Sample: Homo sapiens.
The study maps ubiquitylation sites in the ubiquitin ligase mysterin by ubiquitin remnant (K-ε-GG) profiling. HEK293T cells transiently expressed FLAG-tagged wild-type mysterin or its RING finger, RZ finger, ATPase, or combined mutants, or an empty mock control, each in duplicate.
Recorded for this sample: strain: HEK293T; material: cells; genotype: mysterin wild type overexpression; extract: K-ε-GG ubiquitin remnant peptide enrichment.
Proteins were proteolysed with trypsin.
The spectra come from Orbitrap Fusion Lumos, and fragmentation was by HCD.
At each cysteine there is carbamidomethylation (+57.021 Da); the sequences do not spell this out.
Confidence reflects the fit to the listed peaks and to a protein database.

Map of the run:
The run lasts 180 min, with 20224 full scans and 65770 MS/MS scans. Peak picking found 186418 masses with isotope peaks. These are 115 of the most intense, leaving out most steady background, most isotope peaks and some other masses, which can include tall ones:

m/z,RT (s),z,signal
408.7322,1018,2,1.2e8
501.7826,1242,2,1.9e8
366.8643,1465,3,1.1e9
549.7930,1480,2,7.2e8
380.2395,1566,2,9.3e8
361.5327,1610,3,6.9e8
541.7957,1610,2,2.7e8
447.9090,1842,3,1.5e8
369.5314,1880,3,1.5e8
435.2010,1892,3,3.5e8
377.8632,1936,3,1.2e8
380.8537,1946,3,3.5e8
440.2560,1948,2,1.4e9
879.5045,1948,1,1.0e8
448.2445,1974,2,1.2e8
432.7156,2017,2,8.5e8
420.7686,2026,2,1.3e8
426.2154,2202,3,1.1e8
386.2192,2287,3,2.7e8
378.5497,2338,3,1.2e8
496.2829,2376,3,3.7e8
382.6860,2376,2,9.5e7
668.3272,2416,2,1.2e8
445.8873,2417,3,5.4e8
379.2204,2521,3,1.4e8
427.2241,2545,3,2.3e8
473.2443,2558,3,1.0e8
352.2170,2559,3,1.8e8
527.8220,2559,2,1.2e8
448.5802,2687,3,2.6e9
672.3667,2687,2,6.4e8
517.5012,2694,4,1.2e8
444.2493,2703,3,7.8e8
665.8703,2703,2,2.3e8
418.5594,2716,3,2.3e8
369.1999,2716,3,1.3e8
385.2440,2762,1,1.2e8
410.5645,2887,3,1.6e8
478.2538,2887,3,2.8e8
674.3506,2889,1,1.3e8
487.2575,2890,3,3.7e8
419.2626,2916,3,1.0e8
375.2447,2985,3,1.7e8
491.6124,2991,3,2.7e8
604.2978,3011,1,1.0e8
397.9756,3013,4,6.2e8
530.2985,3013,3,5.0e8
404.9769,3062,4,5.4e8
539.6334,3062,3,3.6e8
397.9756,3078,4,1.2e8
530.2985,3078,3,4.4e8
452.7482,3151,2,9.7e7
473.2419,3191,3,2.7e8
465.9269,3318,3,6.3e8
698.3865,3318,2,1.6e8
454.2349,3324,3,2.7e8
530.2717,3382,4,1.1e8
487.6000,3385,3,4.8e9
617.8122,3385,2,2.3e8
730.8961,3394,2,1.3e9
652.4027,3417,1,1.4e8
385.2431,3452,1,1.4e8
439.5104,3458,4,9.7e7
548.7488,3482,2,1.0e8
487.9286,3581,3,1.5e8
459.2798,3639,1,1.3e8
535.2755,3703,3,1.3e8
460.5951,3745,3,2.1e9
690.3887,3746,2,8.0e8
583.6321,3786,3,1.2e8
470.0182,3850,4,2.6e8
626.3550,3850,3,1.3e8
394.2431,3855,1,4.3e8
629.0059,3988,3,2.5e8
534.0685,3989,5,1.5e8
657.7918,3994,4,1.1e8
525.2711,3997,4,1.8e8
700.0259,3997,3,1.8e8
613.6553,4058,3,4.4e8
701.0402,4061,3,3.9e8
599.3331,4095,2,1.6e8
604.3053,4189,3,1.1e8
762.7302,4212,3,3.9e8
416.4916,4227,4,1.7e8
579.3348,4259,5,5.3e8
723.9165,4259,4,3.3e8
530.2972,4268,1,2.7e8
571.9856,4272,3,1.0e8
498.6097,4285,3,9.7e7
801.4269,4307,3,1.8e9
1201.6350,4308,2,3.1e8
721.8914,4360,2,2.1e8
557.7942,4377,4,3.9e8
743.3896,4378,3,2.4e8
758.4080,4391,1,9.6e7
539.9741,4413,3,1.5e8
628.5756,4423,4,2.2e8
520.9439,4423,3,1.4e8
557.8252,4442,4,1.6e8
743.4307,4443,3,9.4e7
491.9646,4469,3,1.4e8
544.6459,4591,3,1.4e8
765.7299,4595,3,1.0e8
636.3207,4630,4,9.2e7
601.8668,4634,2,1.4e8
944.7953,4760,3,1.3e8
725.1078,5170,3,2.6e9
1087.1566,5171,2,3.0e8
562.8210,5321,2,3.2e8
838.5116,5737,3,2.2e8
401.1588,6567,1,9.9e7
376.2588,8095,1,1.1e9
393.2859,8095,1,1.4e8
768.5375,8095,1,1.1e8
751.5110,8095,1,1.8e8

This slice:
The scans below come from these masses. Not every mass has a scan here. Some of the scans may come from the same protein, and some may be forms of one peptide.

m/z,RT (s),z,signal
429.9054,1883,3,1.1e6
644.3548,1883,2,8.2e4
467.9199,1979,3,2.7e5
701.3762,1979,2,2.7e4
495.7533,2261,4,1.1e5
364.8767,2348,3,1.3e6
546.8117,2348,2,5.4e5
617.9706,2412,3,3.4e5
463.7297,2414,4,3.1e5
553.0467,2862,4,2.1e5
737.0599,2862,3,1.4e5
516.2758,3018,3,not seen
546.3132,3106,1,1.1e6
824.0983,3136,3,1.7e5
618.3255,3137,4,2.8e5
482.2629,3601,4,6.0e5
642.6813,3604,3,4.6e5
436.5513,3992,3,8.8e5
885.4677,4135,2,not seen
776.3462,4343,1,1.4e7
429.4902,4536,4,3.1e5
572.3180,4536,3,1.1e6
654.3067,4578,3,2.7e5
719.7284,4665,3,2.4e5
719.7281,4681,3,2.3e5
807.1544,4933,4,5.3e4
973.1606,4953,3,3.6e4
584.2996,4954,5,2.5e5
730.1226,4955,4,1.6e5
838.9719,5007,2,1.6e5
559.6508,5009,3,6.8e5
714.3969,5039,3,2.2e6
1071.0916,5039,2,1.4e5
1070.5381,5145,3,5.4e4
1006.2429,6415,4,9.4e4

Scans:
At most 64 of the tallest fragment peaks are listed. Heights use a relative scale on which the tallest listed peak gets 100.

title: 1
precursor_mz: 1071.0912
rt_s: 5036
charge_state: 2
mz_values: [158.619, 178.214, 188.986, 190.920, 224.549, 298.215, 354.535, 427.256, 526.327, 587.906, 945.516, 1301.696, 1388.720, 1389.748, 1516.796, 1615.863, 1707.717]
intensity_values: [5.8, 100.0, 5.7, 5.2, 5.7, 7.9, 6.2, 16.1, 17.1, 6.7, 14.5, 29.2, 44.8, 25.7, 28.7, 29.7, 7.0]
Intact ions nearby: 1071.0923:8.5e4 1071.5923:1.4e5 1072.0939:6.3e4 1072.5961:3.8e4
Ions assigned:
* 298.215 = b3+
* 427.256 = b4+
* 526.327 = b5+
* 945.516 = y8+
* 1301.696 = y11+
* 1388.720 = y12+
* 1516.796 = y13+
* 1615.863 = y14+
Suggested sequence: ALLEVVQSGGK[GG]NIELAVMR
Posterior probability: 90%
From: Proteasome subunit alpha type-7 (PSMA7, O14818)

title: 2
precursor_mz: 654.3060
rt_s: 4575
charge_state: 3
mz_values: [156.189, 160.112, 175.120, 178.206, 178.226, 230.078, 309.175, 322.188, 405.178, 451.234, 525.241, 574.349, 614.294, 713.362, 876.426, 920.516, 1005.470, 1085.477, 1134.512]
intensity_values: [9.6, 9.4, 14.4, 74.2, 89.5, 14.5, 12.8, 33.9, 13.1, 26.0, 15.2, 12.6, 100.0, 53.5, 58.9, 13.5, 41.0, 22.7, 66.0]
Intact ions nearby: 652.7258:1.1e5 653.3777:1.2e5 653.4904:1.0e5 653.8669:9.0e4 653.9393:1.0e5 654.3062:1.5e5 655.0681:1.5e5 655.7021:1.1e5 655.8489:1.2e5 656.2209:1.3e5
Ions assigned:
* 175.120 = y1+
* 230.078 = b2+
* 322.188 = y2+
* 451.234 = y3+
* 525.241 = b4-H2O+
* 614.294 = y4+
* 713.362 = y5+
* 876.426 = y6+
* 1005.470 = y7+
* 1134.512 = y8+
Suggested sequence: NDAK[GG]NAVEEYVYEFR
Posterior probability: 99%
From: Heat shock protein 105 kDa (HSPH1, Q92598)

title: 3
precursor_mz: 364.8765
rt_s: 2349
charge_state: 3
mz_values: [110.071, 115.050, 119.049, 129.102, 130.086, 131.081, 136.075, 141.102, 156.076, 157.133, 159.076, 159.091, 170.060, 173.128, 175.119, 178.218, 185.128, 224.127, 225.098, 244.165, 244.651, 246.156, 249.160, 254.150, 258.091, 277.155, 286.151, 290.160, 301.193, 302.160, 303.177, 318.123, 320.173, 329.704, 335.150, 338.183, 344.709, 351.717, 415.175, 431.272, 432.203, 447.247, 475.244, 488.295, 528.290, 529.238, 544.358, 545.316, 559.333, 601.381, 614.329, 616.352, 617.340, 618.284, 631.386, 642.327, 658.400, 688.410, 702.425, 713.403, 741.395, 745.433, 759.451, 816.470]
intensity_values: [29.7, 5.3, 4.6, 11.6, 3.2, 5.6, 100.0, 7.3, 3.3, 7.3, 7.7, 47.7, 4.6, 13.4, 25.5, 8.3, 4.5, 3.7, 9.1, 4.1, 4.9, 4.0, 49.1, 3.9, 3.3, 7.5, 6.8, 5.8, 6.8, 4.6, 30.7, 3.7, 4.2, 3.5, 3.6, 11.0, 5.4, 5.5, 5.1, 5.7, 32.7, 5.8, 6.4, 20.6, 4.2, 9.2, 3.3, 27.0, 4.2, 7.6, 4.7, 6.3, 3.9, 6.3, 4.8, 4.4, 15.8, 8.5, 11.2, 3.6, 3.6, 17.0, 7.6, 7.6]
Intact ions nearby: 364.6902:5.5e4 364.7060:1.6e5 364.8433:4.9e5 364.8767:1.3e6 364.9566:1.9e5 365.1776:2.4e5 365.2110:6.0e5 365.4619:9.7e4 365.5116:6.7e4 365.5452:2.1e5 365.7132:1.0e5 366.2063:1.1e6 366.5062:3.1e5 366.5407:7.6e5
Ions assigned:
* 131.081 = int AS-CO
* 136.075 = Y immonium
* 157.133 = int IA-CO
* 159.076 = int AS
* 175.119 = y1+
* 185.128 = int IA
* 249.160 = a2+
* 277.155 = b2+
* 286.151 = y2-NH3+
* 303.177 = y2+
* 329.704 = y4++
* 528.290 = y3-NH3+
* 545.316 = y3+
* 658.400 = y4+
* 745.433 = y5+
* 816.470 = y6+
Suggested sequence: YIASLK[GG]QR
Posterior probability: 99%
From: Proteasome subunit alpha type-7 (PSMA7, O14818)

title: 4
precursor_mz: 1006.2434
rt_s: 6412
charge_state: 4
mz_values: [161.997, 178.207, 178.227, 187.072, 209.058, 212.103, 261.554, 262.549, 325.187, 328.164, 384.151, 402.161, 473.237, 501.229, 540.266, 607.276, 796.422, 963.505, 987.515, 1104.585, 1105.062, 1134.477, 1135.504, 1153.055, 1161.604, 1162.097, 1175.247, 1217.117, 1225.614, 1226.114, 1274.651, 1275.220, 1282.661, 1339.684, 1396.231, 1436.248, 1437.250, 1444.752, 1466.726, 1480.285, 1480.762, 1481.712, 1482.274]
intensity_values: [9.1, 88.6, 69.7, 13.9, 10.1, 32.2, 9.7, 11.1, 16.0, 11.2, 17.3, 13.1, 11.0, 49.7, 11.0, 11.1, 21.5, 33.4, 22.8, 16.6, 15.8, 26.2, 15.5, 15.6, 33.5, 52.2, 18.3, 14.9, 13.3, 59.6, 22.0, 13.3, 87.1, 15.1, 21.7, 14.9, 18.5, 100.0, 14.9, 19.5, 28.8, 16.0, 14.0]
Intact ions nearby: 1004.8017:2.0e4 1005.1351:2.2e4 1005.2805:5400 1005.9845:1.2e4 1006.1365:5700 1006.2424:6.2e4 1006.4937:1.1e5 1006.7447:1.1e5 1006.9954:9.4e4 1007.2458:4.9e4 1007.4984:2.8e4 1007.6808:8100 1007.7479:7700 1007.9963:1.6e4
Ions assigned:
* 187.072 = b2+
* 212.103 = int PN
* 325.187 = int PNI
* 384.151 = b4-H2O+
* 402.161 = b4+
* 473.237 = a5+
* 501.229 = b5+
* 540.266 = y4+
* 796.422 = y7+
* 963.505 = y25+++
* 987.515 = y17-H2O++
* 1104.585 = y19++
* 1134.477 = b12+
* 1161.604 = y20++
* 1162.097 = y20++ isotope
* 1217.117 = y21-H2O++
* 1226.114 = y21++
* 1282.661 = y22++
* 1396.231 = y24++
* 1436.248 = y25-NH3++
* 1444.752 = y25++
* 1466.726 = y12+
* 1480.285 = y26++
Suggested sequence: DATNVGDEGGFAPNILENSEALELVK[GG]EAIDKAGYTEK
Posterior probability: 85%
Next best: none of these (15%)
From: Gamma-enolase (ENO2, P09104)

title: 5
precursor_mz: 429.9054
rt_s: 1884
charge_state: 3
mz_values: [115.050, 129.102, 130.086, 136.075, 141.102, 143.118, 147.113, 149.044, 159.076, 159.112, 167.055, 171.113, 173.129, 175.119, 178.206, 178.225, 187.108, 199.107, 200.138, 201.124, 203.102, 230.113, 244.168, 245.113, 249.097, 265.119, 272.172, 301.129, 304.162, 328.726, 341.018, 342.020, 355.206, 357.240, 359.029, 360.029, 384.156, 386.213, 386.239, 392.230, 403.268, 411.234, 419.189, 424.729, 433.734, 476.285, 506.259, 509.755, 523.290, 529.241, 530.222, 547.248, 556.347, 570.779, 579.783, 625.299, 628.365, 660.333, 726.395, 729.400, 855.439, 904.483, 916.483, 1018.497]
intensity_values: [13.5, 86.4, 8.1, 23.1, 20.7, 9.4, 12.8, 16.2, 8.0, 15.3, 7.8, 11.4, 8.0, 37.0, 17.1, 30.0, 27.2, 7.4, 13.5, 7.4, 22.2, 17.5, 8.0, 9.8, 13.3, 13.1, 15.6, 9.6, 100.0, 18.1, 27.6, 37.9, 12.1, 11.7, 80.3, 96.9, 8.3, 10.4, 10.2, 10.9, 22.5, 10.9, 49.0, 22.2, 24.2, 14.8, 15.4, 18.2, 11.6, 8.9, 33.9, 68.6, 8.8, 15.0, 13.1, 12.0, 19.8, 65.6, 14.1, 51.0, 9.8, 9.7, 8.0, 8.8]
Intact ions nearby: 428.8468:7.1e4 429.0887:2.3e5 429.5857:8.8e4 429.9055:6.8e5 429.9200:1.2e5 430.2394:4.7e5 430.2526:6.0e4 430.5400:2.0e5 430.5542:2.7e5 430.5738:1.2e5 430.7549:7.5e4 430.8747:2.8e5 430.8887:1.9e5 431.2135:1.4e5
Ions assigned:
* 175.119 = y1+
* 199.107 = b2-NH3+
* 265.119 = y4-H2O++
* 304.162 = y2+
* 386.239 = b4+
* 419.189 = y3+
* 529.241 = y4-H2O+
* 530.222 = y4-NH3+
* 547.248 = y4+
* 660.333 = y5+
Suggested sequence: KSVAK[GG]LQDER
Posterior probability: 95%
From: Proteasome subunit alpha type-7 (PSMA7, O14818) (or a close relative)

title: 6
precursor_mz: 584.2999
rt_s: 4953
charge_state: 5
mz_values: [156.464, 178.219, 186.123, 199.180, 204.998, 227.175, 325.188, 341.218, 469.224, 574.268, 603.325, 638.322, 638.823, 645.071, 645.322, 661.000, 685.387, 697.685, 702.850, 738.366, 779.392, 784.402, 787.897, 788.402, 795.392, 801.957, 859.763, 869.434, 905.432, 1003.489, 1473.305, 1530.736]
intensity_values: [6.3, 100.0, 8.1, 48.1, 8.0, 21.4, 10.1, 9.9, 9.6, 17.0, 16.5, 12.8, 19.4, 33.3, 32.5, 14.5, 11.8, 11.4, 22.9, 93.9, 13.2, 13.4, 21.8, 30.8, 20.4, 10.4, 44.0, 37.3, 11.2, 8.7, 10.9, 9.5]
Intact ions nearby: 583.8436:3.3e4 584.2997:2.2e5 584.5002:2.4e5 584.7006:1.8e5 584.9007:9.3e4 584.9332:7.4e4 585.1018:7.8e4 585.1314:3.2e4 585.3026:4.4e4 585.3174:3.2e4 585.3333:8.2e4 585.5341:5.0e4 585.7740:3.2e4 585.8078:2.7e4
Ions assigned:
* 199.180 = a2+
* 227.175 = b2+
* 325.188 = int LNP
* 341.218 = b3+
* 638.322 = y10++
* 638.823 = y10++ isotope
* 702.850 = y11++
* 738.366 = y12++
* 779.392 = y13-NH3++
* 784.402 = y18+++
* 787.897 = y13++
* 788.402 = y13++ isotope
* 859.763 = y20+++
* 869.434 = y14++
* 905.432 = y7+
Suggested sequence: ILNPEEIEK[GG]YVAEIEKEKEENEK
Posterior probability: 90%
From: Proteasome subunit alpha type-7 (PSMA7, O14818)

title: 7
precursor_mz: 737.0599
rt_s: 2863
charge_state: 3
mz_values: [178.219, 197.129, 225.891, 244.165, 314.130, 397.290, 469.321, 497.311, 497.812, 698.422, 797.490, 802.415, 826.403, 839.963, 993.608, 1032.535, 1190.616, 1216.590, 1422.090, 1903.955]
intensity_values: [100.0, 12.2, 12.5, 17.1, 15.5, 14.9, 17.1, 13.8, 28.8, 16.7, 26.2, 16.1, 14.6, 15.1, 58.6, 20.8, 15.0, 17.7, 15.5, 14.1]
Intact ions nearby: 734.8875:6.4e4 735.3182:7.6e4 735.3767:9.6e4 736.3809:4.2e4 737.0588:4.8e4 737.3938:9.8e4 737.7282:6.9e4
Ions assigned:
* 244.165 = y2+
* 469.321 = y4+
* 497.311 = y9++
* 698.422 = y6+
* 797.490 = y7+
* 993.608 = y9+
Suggested sequence: IK[GG]ELNNTCEPVVTQPKPK
Posterior probability: 90%
From: Heat shock protein 105 kDa (HSPH1, Q92598)

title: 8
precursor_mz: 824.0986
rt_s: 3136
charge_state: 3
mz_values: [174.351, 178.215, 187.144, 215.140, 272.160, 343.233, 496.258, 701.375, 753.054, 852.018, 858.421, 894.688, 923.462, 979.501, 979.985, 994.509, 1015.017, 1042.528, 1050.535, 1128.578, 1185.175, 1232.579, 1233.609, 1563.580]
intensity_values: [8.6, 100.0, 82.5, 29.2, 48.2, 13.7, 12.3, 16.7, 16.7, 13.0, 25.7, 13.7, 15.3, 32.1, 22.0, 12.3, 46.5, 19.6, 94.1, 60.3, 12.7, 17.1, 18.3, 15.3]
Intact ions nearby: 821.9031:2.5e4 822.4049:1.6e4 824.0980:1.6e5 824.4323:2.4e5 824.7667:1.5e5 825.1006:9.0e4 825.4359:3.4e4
Ions assigned:
* 187.144 = a2+
* 215.140 = b2+
* 272.160 = b3+
* 858.421 = y15++
* 923.462 = y8+
* 979.501 = y16++
* 994.509 = y9+
* 1015.017 = y17++
* 1050.535 = y18++
* 1128.578 = y20++
Suggested sequence: TIGVAAK[GG]NQQITHANNTVSNFK
Posterior probability: 90%
From: Heat shock protein 105 kDa (HSPH1, Q92598)

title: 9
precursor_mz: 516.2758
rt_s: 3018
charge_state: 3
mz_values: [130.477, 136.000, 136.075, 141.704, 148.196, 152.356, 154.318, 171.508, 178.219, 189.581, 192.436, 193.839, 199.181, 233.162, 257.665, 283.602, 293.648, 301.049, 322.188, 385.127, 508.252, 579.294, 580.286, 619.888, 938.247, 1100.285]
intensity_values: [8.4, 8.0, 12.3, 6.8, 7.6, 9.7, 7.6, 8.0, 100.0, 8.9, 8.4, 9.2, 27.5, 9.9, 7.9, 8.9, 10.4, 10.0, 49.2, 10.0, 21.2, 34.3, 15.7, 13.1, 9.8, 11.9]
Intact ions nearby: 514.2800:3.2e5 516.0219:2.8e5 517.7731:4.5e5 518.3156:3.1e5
Ions assigned:
* 136.075 = Y immonium
* 322.188 = y2+
* 508.252 = y4+
* 579.294 = y5+
Suggested sequence: LQHYAK[GG]IAADFR
Posterior probability: 90%
From: Heat shock protein 105 kDa (HSPH1, Q92598)

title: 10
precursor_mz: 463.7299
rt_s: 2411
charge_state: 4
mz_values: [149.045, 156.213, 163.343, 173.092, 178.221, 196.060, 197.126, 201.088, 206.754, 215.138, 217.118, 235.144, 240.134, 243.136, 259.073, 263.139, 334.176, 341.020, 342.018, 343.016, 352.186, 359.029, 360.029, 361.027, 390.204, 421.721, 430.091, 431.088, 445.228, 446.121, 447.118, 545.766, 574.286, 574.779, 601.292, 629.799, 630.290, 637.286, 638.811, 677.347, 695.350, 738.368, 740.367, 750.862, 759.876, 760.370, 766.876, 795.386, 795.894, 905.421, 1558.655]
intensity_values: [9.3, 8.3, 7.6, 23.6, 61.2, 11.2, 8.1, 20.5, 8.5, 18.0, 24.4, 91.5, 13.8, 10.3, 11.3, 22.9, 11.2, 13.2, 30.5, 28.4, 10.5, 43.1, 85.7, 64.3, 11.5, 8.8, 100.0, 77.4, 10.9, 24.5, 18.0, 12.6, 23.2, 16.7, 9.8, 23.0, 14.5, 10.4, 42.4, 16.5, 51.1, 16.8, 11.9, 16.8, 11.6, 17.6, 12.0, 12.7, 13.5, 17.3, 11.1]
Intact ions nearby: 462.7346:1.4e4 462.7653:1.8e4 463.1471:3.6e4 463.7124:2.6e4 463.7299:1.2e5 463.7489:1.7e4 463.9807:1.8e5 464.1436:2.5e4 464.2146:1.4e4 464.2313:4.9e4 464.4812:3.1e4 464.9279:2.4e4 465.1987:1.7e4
Ions assigned:
* 235.144 = a2+
* 263.139 = b2+
* 334.176 = b3+
* 390.204 = y3+
* 445.228 = b10+++
* 574.286 = y8++
* 629.799 = y9-H2O++
* 630.290 = y9-NH3++
* 638.811 = y9++
* 695.350 = y10++
* 750.862 = y11-H2O++
* 759.876 = y11++
* 795.386 = y12++
* 795.894 = y12++ isotope
* 905.421 = y7+
Suggested sequence: YVAEIEK[GG]EKEENEK
Posterior probability: 95%
From: Proteasome subunit alpha type-7 (PSMA7, O14818)

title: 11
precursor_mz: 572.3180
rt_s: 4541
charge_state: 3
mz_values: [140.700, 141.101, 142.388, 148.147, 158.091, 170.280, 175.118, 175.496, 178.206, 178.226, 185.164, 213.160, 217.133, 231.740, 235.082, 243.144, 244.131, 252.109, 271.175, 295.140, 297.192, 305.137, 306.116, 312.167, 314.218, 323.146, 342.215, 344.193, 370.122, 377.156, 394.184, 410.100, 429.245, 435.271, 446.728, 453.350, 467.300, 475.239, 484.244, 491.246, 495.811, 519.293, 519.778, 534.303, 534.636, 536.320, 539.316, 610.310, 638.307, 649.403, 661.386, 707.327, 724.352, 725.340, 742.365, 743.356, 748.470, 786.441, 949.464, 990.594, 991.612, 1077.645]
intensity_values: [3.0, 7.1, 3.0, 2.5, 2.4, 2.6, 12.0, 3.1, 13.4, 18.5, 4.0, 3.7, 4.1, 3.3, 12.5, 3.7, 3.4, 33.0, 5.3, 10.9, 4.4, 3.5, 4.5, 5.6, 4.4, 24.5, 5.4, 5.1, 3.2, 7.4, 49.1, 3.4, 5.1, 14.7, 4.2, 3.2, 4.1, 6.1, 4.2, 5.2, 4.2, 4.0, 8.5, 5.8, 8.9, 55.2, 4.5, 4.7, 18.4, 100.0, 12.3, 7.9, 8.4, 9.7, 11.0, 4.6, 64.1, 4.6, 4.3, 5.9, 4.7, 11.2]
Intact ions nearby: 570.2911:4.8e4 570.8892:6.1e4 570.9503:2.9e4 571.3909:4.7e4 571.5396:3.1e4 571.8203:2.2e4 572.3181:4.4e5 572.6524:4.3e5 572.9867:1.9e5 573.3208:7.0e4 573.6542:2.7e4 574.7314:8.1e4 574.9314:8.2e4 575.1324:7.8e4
Ions assigned:
* 158.091 = y1-NH3+
* 175.118 = y1+
* 185.164 = int VL-CO
* 213.160 = int VL
* 235.082 = b2-NH3+
* 252.109 = b2+
* 271.175 = y2-NH3+
* 305.137 = b3-H2O+
* 306.116 = b3-NH3+
* 314.218 = int K[GG]V-CO
* 323.146 = b3+
* 342.215 = int K[GG]V
* 377.156 = b4-NH3+
* 394.184 = b4+
* 429.245 = int SK[GG]V
* 435.271 = y3+
* 475.239 = b8-H2O++
* 484.244 = b8++
* 491.246 = b5+
* 495.811 = y7++
* 519.293 = y4-NH3+
* 534.303 = y13+++
* 534.636 = y13+++ isotope
* 536.320 = y4+
* 539.316 = y8++
* 610.310 = a6+
* 638.307 = b6+
* 649.403 = y5+
* 661.386 = y10++
* 707.327 = b7-H2O+
* 725.340 = b7+
* 748.470 = y6+
* 949.464 = b8-H2O+
* 990.594 = y7+
* 1077.645 = y8+
Suggested sequence: NHAAPFSK[GG]VLTFLR
Posterior probability: 99%
From: Heat shock protein 105 kDa (HSPH1, Q92598)

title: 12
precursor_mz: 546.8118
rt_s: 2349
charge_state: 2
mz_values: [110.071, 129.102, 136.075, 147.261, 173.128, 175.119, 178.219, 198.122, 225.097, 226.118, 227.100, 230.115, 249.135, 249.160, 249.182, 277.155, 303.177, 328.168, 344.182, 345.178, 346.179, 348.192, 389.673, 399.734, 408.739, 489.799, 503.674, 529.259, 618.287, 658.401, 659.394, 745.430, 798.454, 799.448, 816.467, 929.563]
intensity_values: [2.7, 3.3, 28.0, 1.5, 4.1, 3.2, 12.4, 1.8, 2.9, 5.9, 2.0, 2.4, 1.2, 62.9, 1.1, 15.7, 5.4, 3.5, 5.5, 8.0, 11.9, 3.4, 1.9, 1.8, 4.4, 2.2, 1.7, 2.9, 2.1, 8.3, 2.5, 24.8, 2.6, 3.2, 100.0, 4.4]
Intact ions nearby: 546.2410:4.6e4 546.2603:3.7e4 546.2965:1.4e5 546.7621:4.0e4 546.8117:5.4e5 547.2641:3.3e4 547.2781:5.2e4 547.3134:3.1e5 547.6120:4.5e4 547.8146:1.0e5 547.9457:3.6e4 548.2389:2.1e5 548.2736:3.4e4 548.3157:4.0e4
Same neutral mass as scan 3, in a different charge state and at about the same time. Shared peaks include scan 3's b2+, y1+, y2+, y4+, y5+ and y6+.
Ions assigned:
* 136.075 = Y immonium
* 175.119 = y1+
* 249.160 = a2+
* 277.155 = b2+
* 303.177 = y2+
* 348.192 = b3+
* 399.734 = y6-H2O++
* 408.739 = y6++
* 658.401 = y4+
* 745.430 = y5+
* 798.454 = y6-H2O+
* 799.448 = y6-NH3+
* 816.467 = y6+
Suggested sequence: YIASLK[GG]QR
Posterior probability: 99%
From: Proteasome subunit alpha type-7 (PSMA7, O14818)

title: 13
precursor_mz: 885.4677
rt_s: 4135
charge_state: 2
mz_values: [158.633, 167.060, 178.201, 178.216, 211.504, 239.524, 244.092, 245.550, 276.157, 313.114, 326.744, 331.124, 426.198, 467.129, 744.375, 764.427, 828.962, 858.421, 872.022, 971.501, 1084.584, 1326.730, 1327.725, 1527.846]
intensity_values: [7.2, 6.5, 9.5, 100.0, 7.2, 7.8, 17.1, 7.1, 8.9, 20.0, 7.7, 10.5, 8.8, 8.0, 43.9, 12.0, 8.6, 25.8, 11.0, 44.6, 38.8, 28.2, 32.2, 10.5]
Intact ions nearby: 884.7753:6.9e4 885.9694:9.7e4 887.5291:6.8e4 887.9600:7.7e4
Ions assigned:
* 244.092 = b2+
* 276.157 = y2+
* 313.114 = b3-H2O+
* 331.124 = b3+
* 426.198 = b4-H2O+
* 744.375 = y6+
* 858.421 = y7+
* 971.501 = y8+
* 1084.584 = y9+
* 1326.730 = y10+
* 1327.725 = y10+ isotope
Suggested sequence: DQSLK[GG]ILNPEEIEK
Posterior probability: 99%
From: Proteasome subunit alpha type-7 (PSMA7, O14818)

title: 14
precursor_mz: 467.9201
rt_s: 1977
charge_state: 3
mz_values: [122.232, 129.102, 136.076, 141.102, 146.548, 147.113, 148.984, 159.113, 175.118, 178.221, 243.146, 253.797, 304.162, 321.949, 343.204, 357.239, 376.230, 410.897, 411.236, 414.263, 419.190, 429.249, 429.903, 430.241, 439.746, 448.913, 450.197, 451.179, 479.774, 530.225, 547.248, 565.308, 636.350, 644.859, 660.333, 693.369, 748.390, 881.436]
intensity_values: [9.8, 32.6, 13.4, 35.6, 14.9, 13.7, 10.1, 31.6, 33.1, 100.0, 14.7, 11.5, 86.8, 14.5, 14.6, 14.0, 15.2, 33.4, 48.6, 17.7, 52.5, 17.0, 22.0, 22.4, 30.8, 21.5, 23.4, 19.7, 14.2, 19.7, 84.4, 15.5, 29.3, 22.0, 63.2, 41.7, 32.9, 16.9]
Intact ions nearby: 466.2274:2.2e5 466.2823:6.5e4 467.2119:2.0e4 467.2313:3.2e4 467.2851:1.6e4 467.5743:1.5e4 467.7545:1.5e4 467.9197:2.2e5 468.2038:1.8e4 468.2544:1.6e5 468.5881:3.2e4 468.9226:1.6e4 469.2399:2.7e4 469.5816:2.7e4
Relative to scan 5, this peptide measures about 114.04 Da heavier. The peaks in common include scan 5's y1+, y2+, y3+, y4+ and y5+.
Ions assigned:
* 175.118 = y1+
* 304.162 = y2+
* 411.236 = b3-H2O+
* 419.190 = y3+
* 429.249 = b3+
* 530.225 = y4-NH3+
* 547.248 = y4+
* 660.333 = y5+
Suggested sequence: K[GG]SVAK[GG]LQDER
Posterior probability: 90%
From: Proteasome subunit alpha type-7 (PSMA7, O14818) (or a close relative)

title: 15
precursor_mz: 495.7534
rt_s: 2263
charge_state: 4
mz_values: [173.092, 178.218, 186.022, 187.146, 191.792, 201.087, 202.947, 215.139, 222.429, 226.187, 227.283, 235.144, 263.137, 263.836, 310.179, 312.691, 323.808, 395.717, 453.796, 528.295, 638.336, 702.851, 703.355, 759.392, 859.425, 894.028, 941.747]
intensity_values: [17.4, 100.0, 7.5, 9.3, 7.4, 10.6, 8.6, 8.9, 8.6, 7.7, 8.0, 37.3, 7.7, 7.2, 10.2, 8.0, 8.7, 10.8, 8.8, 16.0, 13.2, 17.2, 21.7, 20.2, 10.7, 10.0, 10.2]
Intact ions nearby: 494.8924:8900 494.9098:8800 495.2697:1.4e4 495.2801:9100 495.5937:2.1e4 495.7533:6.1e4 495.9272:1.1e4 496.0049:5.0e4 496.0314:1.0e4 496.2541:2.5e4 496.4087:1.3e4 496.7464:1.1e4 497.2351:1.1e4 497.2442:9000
Ions assigned:
* 235.144 = a2+
* 263.137 = b2+
* 638.336 = y9++
* 702.851 = y10++
* 703.355 = y10++ isotope
* 759.392 = y11++
* 859.425 = y13++
Suggested sequence: YVAEIEK[GG]EKEENEKK
Posterior probability: 45%
Next best: YVAEIEKEKEENEK[GG]K (20%); YVAEIEKEK[GG]EENEKK (20%); none of these (15%)
The peaks do not settle the modification site.
From: Proteasome subunit alpha type-7 (PSMA7, O14818)

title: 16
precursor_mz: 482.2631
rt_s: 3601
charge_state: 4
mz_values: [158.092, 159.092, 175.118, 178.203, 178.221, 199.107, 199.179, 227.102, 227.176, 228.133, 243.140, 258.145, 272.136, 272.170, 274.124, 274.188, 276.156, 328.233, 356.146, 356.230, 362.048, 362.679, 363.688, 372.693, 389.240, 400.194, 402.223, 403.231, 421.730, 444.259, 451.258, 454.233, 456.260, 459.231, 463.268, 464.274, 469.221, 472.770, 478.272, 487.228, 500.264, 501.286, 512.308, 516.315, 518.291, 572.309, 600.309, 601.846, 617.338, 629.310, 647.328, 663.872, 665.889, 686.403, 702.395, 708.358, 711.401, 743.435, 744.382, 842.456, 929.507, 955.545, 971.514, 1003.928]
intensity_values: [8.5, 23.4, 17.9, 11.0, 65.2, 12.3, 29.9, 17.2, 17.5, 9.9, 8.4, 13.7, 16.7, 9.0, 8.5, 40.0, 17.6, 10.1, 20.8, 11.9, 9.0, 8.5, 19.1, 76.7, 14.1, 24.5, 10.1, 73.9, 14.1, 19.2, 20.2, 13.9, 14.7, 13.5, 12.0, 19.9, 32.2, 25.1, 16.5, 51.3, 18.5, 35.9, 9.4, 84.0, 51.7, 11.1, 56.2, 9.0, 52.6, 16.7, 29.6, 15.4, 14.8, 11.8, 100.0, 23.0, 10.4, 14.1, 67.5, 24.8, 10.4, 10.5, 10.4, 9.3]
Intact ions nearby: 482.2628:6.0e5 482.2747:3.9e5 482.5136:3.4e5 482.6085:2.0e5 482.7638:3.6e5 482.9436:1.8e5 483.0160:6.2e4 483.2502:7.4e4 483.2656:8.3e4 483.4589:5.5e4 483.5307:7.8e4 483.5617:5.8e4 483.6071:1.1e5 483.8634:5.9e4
Compared with scan 13, the neutral mass is about 156.10 Da heavier. The peaks in common include scan 13's y2+, y6+ and y8+. Shifted by that mass: that scan's b2+ to 400.194 (b3+ here), b3+ to 487.228 (b4+ here).
Ions assigned:
* 258.145 = y2-H2O+
* 272.136 = b2+
* 276.156 = y2+
* 356.146 = int PEE
* 363.688 = y6-H2O++
* 372.693 = y6++
* 389.240 = y3+
* 400.194 = b3+
* 421.730 = b6++
* 454.233 = int LNPE
* 459.231 = a4+
* 469.221 = b4-H2O+
* 478.272 = b7++
* 487.228 = b4+
* 500.264 = y4-H2O+
* 518.291 = y4+
* 600.309 = b5+
* 629.310 = y5-H2O+
* 647.328 = y5+
* 663.872 = y10++
* 711.401 = y11-H2O++
* 744.382 = y6+
* 842.456 = b6+
* 955.545 = b7+
* 971.514 = y8+
Suggested sequence: RDQSLK[GG]ILNPEEIEK
Posterior probability: 99%
From: Proteasome subunit alpha type-7 (PSMA7, O14818)

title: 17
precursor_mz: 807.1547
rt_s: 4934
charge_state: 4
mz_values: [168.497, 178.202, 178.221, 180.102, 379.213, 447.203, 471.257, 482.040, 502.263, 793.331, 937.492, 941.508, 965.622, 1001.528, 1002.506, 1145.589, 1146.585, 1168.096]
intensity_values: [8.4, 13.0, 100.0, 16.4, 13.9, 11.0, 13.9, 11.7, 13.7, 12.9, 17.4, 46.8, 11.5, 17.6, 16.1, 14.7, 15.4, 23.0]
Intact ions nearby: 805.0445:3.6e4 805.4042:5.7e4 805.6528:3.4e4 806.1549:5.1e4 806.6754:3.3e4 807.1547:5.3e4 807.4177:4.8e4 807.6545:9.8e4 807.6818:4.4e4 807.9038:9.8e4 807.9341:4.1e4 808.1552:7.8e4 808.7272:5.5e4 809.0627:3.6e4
Ions assigned:
* 379.213 = y6++
* 471.257 = y8++
* 793.331 = b7+
* 941.508 = y8+
Suggested sequence: LM[Oxidation]NDMTAVALNYGIYK[GG]QDLPSLDEKPR
Posterior probability: 30%
Next best: LMNDM[Oxidation]TAVALNYGIYK[GG]QDLPSLDEKPR (30%); none of these (40%)
The peaks do not settle the modification site.
From: Heat shock protein 105 kDa (HSPH1, Q92598), if the peptide is right

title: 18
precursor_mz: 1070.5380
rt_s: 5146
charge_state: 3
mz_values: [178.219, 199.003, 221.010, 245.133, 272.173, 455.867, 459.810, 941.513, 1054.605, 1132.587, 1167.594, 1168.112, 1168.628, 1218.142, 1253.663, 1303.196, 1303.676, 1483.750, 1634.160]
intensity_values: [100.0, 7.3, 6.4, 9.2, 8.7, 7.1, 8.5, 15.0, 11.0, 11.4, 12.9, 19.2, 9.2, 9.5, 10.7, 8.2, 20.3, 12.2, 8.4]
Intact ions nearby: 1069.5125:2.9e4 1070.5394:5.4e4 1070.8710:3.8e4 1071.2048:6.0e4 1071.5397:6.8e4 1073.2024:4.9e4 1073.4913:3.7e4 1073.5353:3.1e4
Ions assigned:
* 245.133 = b2+
* 272.173 = y2+
* 941.513 = y8+
* 1054.605 = y9+
* 1167.594 = y19++
* 1303.196 = y22++
Suggested sequence: LMNDMTAVALNYGIYK[GG]QDLPSLDEKPR
Posterior probability: 60%
Next best: none of these (40%)
From: Heat shock protein 105 kDa (HSPH1, Q92598), if the peptide is right

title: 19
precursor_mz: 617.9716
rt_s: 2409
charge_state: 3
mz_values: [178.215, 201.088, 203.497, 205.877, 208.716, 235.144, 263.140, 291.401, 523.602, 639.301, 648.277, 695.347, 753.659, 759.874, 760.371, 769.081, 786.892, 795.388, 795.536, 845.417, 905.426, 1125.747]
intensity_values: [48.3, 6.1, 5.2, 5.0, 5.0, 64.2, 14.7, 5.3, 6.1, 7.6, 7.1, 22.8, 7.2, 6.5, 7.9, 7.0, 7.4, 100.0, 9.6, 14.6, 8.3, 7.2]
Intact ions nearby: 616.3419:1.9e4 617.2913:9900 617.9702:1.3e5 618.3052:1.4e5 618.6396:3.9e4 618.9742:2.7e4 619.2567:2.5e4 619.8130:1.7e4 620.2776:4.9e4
The same neutral mass as scan 10, in a different charge state and at about the same time. Recurring here: that scan's b2+, y7+, y10++, y11++ and y12++.
Ions assigned:
* 201.088 = int AE
* 235.144 = a2+
* 263.140 = b2+
* 648.277 = y5+
* 695.347 = y10++
* 759.874 = y11++
* 760.371 = y11++ isotope
* 795.388 = y12++
* 905.426 = y7+
Suggested sequence: YVAEIEK[GG]EKEENEK
Posterior probability: 75%
Next best: YVAEIEKEK[GG]EENEK (15%)
The peaks do not settle the modification site.
From: Proteasome subunit alpha type-7 (PSMA7, O14818)

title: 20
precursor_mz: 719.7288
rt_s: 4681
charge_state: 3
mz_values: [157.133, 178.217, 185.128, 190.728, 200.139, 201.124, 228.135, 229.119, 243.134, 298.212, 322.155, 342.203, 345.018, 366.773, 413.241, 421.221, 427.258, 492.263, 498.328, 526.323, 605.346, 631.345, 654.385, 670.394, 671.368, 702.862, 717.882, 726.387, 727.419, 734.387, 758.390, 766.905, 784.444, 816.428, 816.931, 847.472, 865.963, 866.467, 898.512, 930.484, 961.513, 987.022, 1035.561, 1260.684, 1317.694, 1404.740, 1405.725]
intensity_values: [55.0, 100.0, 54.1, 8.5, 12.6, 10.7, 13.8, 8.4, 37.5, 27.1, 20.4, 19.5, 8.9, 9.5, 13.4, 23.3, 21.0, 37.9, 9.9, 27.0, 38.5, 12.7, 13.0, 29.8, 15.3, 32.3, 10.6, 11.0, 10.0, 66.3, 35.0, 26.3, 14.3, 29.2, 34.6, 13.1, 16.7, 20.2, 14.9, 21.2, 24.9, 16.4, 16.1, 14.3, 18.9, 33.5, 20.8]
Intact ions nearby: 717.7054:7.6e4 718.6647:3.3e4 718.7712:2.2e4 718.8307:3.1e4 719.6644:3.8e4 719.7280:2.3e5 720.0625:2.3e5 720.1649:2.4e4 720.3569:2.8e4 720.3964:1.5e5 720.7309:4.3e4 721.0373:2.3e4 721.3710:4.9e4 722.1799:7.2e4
Compared with scan 1, this peptide measures about 16.00 Da heavier. Recurring here: scan 1's b3+, b4+ and b5+. Moved by the same mass: scan 1's y8+ to 961.513, y11+ to 1317.694, y12+ to 1404.740.
Ions assigned:
* 157.133 = a2+
* 185.128 = b2+
* 200.139 = int VQ-CO
* 201.124 = int EV-CO
* 228.135 = int VQ
* 229.119 = int EV
* 243.134 = int LE
* 298.212 = b3+
* 322.155 = y2+
* 342.203 = int LEV
* 413.241 = int ELAV
* 421.221 = y3+
* 427.258 = b4+
* 492.263 = y4+
* 498.328 = a5+
* 526.323 = b5+
* 605.346 = y5+
* 702.862 = y12++
* 734.387 = y6+
* 758.390 = y13-NH3++
* 766.905 = y13++
* 816.428 = y14++
* 816.931 = y14++ isotope
* 847.472 = y7+
* 865.963 = y15++
* 866.467 = y15++ isotope
* 930.484 = y16++
* 961.513 = y8+
* 987.022 = y17++
* 1260.684 = y10+
* 1317.694 = y11+
* 1404.740 = y12+
Suggested sequence: ALLEVVQSGGK[GG]NIELAVM[Oxidation]R
Posterior probability: 99%
From: Proteasome subunit alpha type-7 (PSMA7, O14818)

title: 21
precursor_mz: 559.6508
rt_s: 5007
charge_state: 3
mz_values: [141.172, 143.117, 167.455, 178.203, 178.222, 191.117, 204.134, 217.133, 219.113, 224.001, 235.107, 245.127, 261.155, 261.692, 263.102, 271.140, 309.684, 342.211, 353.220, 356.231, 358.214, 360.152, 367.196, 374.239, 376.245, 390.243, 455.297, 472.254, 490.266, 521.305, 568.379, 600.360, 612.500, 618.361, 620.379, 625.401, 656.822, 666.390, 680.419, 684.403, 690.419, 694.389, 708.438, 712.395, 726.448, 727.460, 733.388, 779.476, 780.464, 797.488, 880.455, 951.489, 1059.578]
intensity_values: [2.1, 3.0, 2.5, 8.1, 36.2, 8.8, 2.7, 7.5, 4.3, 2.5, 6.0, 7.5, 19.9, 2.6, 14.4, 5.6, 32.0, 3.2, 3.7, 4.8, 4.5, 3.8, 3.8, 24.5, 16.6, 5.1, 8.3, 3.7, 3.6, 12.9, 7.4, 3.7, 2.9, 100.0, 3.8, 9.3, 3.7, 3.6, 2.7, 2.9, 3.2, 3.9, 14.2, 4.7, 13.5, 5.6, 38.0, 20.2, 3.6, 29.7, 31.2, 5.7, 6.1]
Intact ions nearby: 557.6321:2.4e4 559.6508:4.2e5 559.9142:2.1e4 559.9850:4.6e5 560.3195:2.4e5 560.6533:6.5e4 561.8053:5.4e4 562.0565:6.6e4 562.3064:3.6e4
Ions assigned:
* 191.117 = int AF-CO
* 204.134 = y2+
* 217.133 = int PF-CO
* 219.113 = int AF
* 235.107 = int FD-CO
* 245.127 = int PF
* 261.155 = y3+
* 263.102 = int FD
* 309.684 = y6++
* 342.211 = int K[GG]V
* 356.231 = b2+
* 358.214 = int PFL
* 360.152 = int FDP
* 367.196 = y7++
* 374.239 = y4+
* 390.243 = b7-H2O++
* 455.297 = b3+
* 472.254 = int PFLGG
* 521.305 = y5+
* 568.379 = b4+
* 618.361 = y6+
* 625.401 = b5+
* 708.438 = b6-H2O+
* 726.448 = b6+
* 733.388 = y7+
* 779.476 = b7-H2O+
* 780.464 = b7-NH3+
* 797.488 = b7+
* 880.455 = y8+
* 951.489 = y9+
* 1059.578 = b9+
Suggested sequence: LK[GG]VLGTAFDPFLGGK
Posterior probability: 99%
From: Heat shock protein 105 kDa (HSPH1, Q92598)

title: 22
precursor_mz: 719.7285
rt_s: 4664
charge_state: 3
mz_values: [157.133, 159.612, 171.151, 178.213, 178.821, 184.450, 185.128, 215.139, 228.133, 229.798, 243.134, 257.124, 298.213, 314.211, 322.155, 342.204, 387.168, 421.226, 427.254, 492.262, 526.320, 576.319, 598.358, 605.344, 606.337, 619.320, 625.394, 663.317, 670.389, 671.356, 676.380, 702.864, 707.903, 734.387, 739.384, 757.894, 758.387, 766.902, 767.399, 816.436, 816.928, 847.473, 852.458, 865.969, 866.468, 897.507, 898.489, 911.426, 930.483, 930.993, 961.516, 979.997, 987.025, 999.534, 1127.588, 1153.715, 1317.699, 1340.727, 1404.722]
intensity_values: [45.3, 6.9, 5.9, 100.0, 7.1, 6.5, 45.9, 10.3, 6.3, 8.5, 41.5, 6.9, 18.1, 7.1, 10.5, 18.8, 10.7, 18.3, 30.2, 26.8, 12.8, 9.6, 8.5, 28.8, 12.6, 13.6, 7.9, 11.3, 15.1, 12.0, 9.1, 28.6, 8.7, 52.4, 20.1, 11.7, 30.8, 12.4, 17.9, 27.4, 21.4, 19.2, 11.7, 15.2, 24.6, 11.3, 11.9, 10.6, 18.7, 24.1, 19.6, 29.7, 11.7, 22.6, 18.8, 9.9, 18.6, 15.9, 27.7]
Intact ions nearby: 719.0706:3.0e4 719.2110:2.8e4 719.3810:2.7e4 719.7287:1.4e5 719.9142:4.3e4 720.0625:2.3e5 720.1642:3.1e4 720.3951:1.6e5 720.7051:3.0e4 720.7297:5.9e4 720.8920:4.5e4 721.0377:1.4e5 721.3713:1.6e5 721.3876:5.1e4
Same precursor as scan 20 and at about the same time. Shared peaks include scan 20's y11+, y12+, y12++, y13++, y14++, y15++, y16++ and y17++.
Ions assigned:
* 157.133 = a2+
* 185.128 = b2+
* 215.139 = int LE-CO
* 228.133 = int VQ
* 243.134 = int LE
* 298.213 = b3+
* 322.155 = y2+
* 342.204 = int LEV
* 421.226 = y3+
* 427.254 = b4+
* 492.262 = y4+
* 526.320 = b5+
* 605.344 = y5+
* 625.394 = b6+
* 670.389 = y6-CH4SO+
* 702.864 = y12++
* 734.387 = y6+
* 757.894 = y13-H2O++
* 758.387 = y13-NH3++
* 766.902 = y13++
* 767.399 = y13++ isotope
* 816.436 = y14++
* 847.473 = y7+
* 865.969 = y15++
* 866.468 = y15++ isotope
* 897.507 = b9+
* 898.489 = y16-CH4SO++
* 930.483 = y16++
* 930.993 = y16++ isotope
* 961.516 = y8+
* 987.025 = y17++
* 1317.699 = y11+
* 1340.727 = y12-CH4SO+
* 1404.722 = y12+
Suggested sequence: ALLEVVQSGGK[GG]NIELAVM[Oxidation]R
Posterior probability: 99%
From: Proteasome subunit alpha type-7 (PSMA7, O14818)

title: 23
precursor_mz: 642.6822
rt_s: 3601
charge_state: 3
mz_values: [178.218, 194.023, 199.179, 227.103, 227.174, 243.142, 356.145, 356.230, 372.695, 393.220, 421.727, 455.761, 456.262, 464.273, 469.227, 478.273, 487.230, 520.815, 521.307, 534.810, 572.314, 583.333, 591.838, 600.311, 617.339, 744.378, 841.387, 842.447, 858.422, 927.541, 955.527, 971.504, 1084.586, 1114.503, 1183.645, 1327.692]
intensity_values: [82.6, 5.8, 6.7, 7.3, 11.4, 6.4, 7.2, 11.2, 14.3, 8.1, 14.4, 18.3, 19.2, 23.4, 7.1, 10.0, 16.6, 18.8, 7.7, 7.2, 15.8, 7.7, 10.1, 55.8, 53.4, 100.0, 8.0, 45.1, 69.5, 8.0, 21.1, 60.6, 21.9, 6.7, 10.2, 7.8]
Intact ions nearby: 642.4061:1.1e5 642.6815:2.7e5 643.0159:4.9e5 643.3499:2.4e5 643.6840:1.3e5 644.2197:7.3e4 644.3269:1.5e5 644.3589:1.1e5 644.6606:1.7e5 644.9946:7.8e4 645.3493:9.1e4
Same neutral mass as scan 16, at another charge and at about the same time. Recurring here: scan 16's b5+, b6+, b6++, b7+, b7++, y6+, y6++ and y8+.
Ions assigned:
* 199.179 = int IL-CO
* 227.103 = int PE
* 227.174 = int IL
* 356.145 = int PEE
* 356.230 = int LK[GG]
* 372.695 = y6++
* 421.727 = b6++
* 469.227 = int PEEI
* 478.273 = b7++
* 487.230 = b4+
* 534.810 = b8++
* 572.314 = a5+
* 591.838 = b9++
* 600.311 = b5+
* 744.378 = y6+
* 841.387 = y7-NH3+
* 842.447 = b6+
* 858.422 = y7+
* 927.541 = a7+
* 955.527 = b7+
* 971.504 = y8+
* 1084.586 = y9+
Suggested sequence: RDQSLK[GG]ILNPEEIEK
Posterior probability: 90%
From: Proteasome subunit alpha type-7 (PSMA7, O14818)

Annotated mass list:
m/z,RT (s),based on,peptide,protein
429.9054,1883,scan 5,KSVAK[GG]LQDER,PSMA7 (or a close relative)
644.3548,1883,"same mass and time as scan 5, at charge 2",KSVAK[GG]LQDER,PSMA7 (or a close relative)
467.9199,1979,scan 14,K[GG]SVAK[GG]LQDER,PSMA7 (or a close relative)
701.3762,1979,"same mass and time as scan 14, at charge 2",K[GG]SVAK[GG]LQDER,PSMA7 (or a close relative)
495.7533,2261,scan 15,YVAEIEK[GG]EKEENEKK (site uncertain),PSMA7
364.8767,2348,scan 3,YIASLK[GG]QR,PSMA7
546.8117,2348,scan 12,YIASLK[GG]QR,PSMA7
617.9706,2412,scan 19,YVAEIEK[GG]EKEENEK (site uncertain),PSMA7
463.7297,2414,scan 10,YVAEIEK[GG]EKEENEK,PSMA7
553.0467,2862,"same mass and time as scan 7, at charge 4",IK[GG]ELNNTCEPVVTQPKPK,HSPH1
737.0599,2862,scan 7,IK[GG]ELNNTCEPVVTQPKPK,HSPH1
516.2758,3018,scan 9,LQHYAK[GG]IAADFR,HSPH1
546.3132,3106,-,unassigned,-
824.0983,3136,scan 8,TIGVAAK[GG]NQQITHANNTVSNFK,HSPH1
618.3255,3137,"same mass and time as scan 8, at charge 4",TIGVAAK[GG]NQQITHANNTVSNFK,HSPH1
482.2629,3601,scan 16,RDQSLK[GG]ILNPEEIEK,PSMA7
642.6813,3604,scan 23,RDQSLK[GG]ILNPEEIEK,PSMA7
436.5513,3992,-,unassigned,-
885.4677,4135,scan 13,DQSLK[GG]ILNPEEIEK,PSMA7
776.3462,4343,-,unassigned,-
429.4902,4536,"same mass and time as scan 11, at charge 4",NHAAPFSK[GG]VLTFLR,HSPH1
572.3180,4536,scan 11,NHAAPFSK[GG]VLTFLR,HSPH1
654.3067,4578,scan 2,NDAK[GG]NAVEEYVYEFR,HSPH1
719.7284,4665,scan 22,ALLEVVQSGGK[GG]NIELAVM[Oxidation]R,PSMA7
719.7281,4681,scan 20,ALLEVVQSGGK[GG]NIELAVM[Oxidation]R,PSMA7
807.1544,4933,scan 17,LM[Oxidation]NDMTAVALNYGIYK[GG]QDLPSLDEKPR (only a guess),"HSPH1, if the peptide is right"
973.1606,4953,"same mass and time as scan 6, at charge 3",ILNPEEIEK[GG]YVAEIEKEKEENEK,PSMA7
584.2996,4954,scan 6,ILNPEEIEK[GG]YVAEIEKEKEENEK,PSMA7
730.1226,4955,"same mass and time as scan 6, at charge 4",ILNPEEIEK[GG]YVAEIEKEKEENEK,PSMA7
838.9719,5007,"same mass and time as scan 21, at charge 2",LK[GG]VLGTAFDPFLGGK,HSPH1
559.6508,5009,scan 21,LK[GG]VLGTAFDPFLGGK,HSPH1
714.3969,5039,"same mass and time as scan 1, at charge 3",ALLEVVQSGGK[GG]NIELAVMR,PSMA7
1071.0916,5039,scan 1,ALLEVVQSGGK[GG]NIELAVMR,PSMA7
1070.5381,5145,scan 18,LMNDMTAVALNYGIYK[GG]QDLPSLDEKPR (uncertain),"HSPH1, if the peptide is right"
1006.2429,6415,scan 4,DATNVGDEGGFAPNILENSEALELVK[GG]EAIDKAGYTEK,ENO2

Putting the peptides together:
- Scans 1, 3, 5, 6, 10, 12, 13, 14, 15, 16, 19, 20, 22 and 23: 8 peptides of Proteasome subunit alpha type-7 (PSMA7, O14818). These scans cover residues 48-57, 110-117 and 194-242 of its 248 residues. 1 of the peptides could also come from a close relative.
- Scans 2, 7, 8, 9, 11 and 21: 6 peptides of Heat shock protein 105 kDa (HSPH1, Q92598). These scans cover residues 47-68, 220-234, 423-436, 632-646, 723-734 and 789-806 of its 858 residues. Scans 17 and 18 may belong here too.